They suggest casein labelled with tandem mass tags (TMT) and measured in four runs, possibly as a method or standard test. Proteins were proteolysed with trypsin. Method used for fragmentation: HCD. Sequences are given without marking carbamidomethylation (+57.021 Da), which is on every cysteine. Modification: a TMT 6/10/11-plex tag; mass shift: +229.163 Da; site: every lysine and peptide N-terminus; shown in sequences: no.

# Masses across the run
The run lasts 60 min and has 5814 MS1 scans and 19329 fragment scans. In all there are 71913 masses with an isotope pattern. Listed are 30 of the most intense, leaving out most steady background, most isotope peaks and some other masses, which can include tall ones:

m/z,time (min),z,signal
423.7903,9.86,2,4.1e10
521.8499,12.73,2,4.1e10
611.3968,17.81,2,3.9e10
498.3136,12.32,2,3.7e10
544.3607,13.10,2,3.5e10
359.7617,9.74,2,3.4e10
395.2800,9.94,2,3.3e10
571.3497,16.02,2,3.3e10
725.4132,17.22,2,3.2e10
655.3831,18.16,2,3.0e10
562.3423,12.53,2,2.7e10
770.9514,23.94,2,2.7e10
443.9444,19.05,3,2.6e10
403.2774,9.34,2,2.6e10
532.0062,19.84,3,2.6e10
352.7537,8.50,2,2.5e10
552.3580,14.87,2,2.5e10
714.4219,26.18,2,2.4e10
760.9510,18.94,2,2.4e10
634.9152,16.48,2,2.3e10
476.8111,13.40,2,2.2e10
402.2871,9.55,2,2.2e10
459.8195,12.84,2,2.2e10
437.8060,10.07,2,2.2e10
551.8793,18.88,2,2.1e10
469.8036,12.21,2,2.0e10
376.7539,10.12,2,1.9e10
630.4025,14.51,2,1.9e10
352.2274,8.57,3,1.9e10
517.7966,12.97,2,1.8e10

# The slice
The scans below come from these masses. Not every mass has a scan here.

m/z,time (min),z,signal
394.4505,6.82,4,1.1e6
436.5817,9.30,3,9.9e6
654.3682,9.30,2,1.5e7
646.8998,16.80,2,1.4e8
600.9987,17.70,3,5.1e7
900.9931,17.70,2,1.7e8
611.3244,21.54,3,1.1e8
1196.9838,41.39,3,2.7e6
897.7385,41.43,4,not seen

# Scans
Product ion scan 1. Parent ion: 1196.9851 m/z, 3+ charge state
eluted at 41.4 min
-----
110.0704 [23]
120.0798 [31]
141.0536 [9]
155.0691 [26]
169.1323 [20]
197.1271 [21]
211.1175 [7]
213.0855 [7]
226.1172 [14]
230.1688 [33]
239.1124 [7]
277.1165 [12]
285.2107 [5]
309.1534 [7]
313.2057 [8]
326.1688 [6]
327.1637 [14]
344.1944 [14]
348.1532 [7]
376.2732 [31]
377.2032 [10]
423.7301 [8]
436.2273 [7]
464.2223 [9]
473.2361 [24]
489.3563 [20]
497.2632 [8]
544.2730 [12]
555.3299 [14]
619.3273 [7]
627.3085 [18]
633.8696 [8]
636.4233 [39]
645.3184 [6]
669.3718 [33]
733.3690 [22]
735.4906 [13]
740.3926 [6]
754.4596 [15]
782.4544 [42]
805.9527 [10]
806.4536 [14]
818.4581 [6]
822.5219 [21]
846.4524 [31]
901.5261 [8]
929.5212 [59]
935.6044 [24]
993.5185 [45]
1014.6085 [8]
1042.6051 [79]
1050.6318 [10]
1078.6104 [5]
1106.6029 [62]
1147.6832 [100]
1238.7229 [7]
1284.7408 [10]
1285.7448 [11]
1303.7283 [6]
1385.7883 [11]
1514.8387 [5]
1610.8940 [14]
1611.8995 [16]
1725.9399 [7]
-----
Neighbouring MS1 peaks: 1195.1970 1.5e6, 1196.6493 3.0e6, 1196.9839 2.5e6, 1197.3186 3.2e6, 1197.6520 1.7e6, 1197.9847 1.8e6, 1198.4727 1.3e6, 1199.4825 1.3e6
Annotation: {"imm H": 110.0704, "imm F": 120.0798, "internal-PV-CO": 169.1323, "internal-PV": 197.1271, "internal-TH-CO": 211.1175, "internal-PD": 213.0855, "internal-PQ": 226.1172, "cleaved tag": 230.1688, "internal-TH": 239.1124, "internal-FE": 277.1165, "internal-PQT-H2O": 309.1534, "internal-PDL": 326.1688, "internal-PQT": 327.1637, "internal-PVF": 344.1944, "internal-FEA": 348.1532, "y1": 376.2732, "b1": 377.2032, "internal-PQTH": 464.2223, "internal-PVFE": 473.2361, "y2": 489.3563, "internal-PVFEA": 544.2730, "b3-CH4SO": 555.3299, "b3": 619.3273, "y9-H2O++": 633.8696, "y3": 636.4233, "internal-PVFEAT": 645.3184, "b4-CH4SO": 669.3718, "b4": 733.3690, "y4": 735.4906, "b5-CH4SO": 782.4544, "y12++": 805.9527, "y12++ 13C": 806.4536, "a5": 818.4581, "y5": 822.5219, "b5": 846.4524, "b6-CH4SO": 929.5212, "y6": 935.6044, "b6": 993.5185, "b7-CH4SO": 1042.6051, "y7": 1050.6318, "a7": 1078.6104, "b7": 1106.6029, "y8": 1147.6832, "b9-CH4SO": 1238.7229, "y9": 1284.7408, "y9 13C": 1285.7448, "y10": 1385.7883, "b11-CH4SO": 1514.8387, "y12": 1610.8940, "y12 13C": 1611.8995}
Best match: M[+15.9949]LENIFLPVFEATINPQTHPDLSVFLK as its M+1 isotope (very strong, 98%)

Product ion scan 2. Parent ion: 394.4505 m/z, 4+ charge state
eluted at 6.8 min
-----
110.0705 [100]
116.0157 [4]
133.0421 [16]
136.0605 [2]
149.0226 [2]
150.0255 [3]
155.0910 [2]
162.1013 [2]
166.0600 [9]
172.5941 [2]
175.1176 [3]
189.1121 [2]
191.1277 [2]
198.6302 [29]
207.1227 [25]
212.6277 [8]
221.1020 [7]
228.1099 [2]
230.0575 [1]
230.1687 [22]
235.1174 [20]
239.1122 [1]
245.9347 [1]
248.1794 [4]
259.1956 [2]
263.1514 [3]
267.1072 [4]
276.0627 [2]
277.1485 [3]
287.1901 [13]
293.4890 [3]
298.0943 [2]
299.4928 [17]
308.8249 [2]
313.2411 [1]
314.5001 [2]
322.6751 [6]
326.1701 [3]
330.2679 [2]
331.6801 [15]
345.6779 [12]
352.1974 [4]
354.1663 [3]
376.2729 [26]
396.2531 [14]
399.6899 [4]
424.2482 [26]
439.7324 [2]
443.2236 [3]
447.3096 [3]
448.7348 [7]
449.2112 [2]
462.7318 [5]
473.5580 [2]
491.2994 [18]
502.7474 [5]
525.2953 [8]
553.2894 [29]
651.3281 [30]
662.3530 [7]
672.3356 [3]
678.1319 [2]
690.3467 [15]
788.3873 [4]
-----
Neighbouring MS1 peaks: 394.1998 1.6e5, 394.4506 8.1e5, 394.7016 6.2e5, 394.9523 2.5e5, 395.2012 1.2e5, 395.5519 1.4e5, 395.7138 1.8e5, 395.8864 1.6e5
Annotation: {"imm H": 110.0705, "imm C(cam)": 133.0421, "internal-HP-CO": 207.1227, "b2++": 212.6277, "cleaved tag": 230.1687, "internal-HP": 235.1174, "internal-HE-CO": 239.1122, "a1": 259.1956, "internal-HE": 267.1072, "internal-CD": 276.0627, "b3++": 277.1485, "b1": 287.1901, "internal-HC": 298.0943, "b6+++": 308.8249, "y3++": 326.1701, "b4++": 345.6779, "y1": 376.2729, "a2": 396.2531, "b2": 424.2482, "y5++": 443.2236, "b6++": 462.7318, "y2": 491.2994, "y6-H2O++": 502.7474, "a3": 525.2953, "b3": 553.2894, "y3": 651.3281, "a4": 662.3530, "b4-H2O": 672.3356, "b4": 690.3467, "y4": 788.3873}
Best match: GHEHPHCDK (very strong, 99%)

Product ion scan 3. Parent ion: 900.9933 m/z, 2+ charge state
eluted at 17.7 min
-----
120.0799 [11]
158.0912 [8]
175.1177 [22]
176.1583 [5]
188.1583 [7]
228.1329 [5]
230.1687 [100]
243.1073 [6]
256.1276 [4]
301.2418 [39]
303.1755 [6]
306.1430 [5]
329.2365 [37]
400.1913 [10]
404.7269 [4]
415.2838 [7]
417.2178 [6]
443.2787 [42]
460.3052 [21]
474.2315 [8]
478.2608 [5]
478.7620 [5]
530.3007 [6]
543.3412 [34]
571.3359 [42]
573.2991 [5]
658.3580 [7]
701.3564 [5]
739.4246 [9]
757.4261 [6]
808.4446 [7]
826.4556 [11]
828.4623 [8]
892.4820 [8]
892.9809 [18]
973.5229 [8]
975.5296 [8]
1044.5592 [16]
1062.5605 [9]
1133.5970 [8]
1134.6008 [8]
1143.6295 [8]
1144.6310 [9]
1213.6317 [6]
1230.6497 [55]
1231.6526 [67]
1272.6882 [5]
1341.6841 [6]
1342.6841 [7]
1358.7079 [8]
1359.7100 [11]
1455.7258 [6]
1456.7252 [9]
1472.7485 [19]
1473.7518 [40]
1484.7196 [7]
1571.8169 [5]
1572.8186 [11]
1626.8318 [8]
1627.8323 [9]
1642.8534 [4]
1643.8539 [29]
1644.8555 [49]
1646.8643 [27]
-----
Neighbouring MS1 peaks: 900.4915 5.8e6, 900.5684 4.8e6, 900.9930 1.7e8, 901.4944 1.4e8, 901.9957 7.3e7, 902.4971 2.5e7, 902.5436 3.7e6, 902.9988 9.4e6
Annotation: {"imm F": 120.0799, "y1-NH3": 158.0912, "y1": 175.1177, "internal-VQ": 228.1329, "cleaved tag": 230.1687, "internal-NQ": 243.1073, "internal-PAS": 256.1276, "a1": 301.2418, "y3": 303.1755, "internal-ASF": 306.1430, "b1": 329.2365, "y4-NH3": 400.1913, "a2": 415.2838, "y4": 417.2178, "b2": 443.2787, "internal-PASFA": 474.2315, "y5": 530.3007, "a3": 543.3412, "b3": 571.3359, "internal-PASFAV": 573.2991, "y6": 658.3580, "b5": 739.4246, "y7": 757.4261, "b6-H2O": 808.4446, "b6": 826.4556, "y8": 828.4623, "precursor-NH3++": 892.4820, "b7": 973.5229, "y9": 975.5296, "b8": 1044.5592, "y10": 1062.5605, "y11": 1133.5970, "y11 13C": 1134.6008, "b9": 1143.6295, "b9 13C": 1144.6310, "y12-NH3": 1213.6317, "y12": 1230.6497, "y12 13C": 1231.6526, "y13-NH3": 1341.6841, "y13-NH3 13C": 1342.6841, "y13": 1358.7079, "y13 13C": 1359.7100, "y14-NH3": 1455.7258, "y14-NH3 13C": 1456.7252, "y14": 1472.7485}
Best match: VNQPASFAVQLNGAR (very strong, 99%)

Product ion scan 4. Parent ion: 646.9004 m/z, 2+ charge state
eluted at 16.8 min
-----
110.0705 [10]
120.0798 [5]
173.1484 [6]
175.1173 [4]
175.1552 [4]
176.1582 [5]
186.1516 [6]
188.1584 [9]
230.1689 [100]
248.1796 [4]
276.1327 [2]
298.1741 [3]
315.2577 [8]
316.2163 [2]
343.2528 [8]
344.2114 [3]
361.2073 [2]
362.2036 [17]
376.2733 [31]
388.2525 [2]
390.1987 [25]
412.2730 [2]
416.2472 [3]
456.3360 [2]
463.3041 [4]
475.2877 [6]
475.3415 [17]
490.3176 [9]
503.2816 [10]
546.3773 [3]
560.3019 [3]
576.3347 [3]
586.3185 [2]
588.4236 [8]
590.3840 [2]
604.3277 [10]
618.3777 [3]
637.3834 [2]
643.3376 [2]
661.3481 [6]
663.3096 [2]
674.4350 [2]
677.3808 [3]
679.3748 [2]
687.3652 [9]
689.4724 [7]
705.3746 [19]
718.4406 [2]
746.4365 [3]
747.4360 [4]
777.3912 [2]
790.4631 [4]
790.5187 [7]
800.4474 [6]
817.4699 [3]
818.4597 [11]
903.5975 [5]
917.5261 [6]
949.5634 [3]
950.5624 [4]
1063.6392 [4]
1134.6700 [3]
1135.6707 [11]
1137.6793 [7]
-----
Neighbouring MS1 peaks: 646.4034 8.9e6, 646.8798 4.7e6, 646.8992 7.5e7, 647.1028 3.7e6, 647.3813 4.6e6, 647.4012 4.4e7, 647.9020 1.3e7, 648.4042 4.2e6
Annotation: {"cleaved tag": 230.1689, "a1": 362.2036, "y1": 376.2733, "b1": 390.1987, "a2": 475.2877, "y2": 475.3415, "b2": 503.2816, "a3": 576.3347, "b3-H2O": 586.3185, "y3": 588.4236, "b3": 604.3277, "a4": 677.3808, "b4-H2O": 687.3652, "y4": 689.4724, "b4": 705.3746, "a5": 790.4631, "y5": 790.5187, "b5-H2O": 800.4474, "b5": 818.4597, "y6": 903.5975, "b6": 917.5261}
Best match: CLTTIVK (very strong, 99%)

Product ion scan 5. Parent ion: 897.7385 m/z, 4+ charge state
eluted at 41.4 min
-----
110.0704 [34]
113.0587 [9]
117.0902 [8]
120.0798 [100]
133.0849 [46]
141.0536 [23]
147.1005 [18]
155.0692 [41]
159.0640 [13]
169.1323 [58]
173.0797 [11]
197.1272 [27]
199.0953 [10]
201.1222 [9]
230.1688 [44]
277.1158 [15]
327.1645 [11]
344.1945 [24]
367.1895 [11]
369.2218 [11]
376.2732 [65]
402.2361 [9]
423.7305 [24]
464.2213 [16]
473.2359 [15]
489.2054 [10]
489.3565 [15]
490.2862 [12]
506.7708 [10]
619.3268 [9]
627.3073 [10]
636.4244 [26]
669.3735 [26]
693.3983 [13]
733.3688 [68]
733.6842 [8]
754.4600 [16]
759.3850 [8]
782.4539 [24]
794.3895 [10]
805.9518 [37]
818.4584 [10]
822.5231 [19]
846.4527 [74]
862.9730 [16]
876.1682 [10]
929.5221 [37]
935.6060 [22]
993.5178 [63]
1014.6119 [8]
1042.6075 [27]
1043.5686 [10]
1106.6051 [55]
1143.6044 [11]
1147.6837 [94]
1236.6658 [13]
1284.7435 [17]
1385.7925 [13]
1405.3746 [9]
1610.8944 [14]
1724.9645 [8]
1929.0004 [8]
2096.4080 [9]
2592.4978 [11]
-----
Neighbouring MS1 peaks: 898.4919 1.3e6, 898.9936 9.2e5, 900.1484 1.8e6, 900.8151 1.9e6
Annotation: {"imm H": 110.0704, "imm F": 120.0798, "internal-PV-CO": 169.1323, "internal-PV": 197.1272, "internal-LS": 201.1222, "cleaved tag": 230.1688, "internal-FE": 277.1158, "internal-PQT": 327.1645, "internal-PVF": 344.1945, "y1": 376.2732, "internal-PQTH": 464.2213, "internal-PVFE": 473.2359, "y2": 489.3565, "b2": 490.2862, "b3": 619.3268, "y3": 636.4244, "b4-CH4SO": 669.3735, "y10++": 693.3983, "b4": 733.3688, "b5-CH4SO": 782.4539, "y12++": 805.9518, "a5": 818.4584, "y5": 822.5231, "b5": 846.4527, "y13++": 862.9730, "b6-CH4SO": 929.5221, "y6": 935.6060, "b6": 993.5178, "b7-CH4SO": 1042.6075, "b7": 1106.6051, "y18++": 1143.6044, "y8": 1147.6837, "y9": 1284.7435, "y10": 1385.7925, "y12": 1610.8944}
Best match: M[+15.9949]LENIFLPVFEATINPQTHPDLSVFLK (very strong, 99%)

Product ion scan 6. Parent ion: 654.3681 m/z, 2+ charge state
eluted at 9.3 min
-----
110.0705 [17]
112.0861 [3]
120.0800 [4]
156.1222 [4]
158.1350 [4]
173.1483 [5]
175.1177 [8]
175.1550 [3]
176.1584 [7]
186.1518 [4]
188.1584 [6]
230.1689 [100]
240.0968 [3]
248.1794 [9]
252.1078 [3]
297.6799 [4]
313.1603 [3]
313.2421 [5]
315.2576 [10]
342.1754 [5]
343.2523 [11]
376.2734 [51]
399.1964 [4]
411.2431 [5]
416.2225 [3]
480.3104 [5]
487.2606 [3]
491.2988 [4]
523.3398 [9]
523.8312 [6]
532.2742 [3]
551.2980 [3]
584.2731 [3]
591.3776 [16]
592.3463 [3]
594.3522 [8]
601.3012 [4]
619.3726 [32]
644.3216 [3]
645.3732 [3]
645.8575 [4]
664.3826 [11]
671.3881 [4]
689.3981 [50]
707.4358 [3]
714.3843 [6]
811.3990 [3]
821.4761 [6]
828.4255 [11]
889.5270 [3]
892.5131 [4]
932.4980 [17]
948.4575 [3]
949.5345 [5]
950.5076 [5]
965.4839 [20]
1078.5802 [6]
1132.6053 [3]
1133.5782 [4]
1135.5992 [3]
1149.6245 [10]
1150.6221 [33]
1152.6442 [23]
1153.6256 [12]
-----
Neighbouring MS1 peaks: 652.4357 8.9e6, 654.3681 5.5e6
Annotation: {"imm H": 110.0705, "imm R-NH3": 112.0861, "y1": 175.1177, "cleaved tag": 230.1689, "a1": 315.2576, "y3-NH3": 342.1754, "b1": 343.2523, "y4-NH3": 399.1964, "b5++": 411.2431, "y4": 416.2225, "b2": 480.3104, "y5": 487.2606, "y6-NH3": 584.2731, "b3": 594.3522, "y6": 601.3012, "precursor-NH3++": 645.8575, "b4": 707.4358, "y7": 714.3843, "y8-NH3": 811.3990, "b5": 821.4761, "y8": 828.4255, "b6": 892.5131, "y9-NH3": 948.4575, "b7": 949.5345, "y9": 965.4839}
Best match: LHNLNAGPSR (very strong, 99%)

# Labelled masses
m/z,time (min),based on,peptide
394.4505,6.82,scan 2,GHEHPHCDK
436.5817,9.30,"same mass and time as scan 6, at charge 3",LHNLNAGPSR
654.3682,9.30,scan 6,LHNLNAGPSR
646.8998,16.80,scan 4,CLTTIVK
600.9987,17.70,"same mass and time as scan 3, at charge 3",VNQPASFAVQLNGAR
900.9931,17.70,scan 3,VNQPASFAVQLNGAR
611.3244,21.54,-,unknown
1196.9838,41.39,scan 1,M[+15.9949]LENIFLPVFEATINPQTHPDLSVFLK as its M+1 isotope
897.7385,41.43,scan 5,M[+15.9949]LENIFLPVFEATINPQTHPDLSVFLK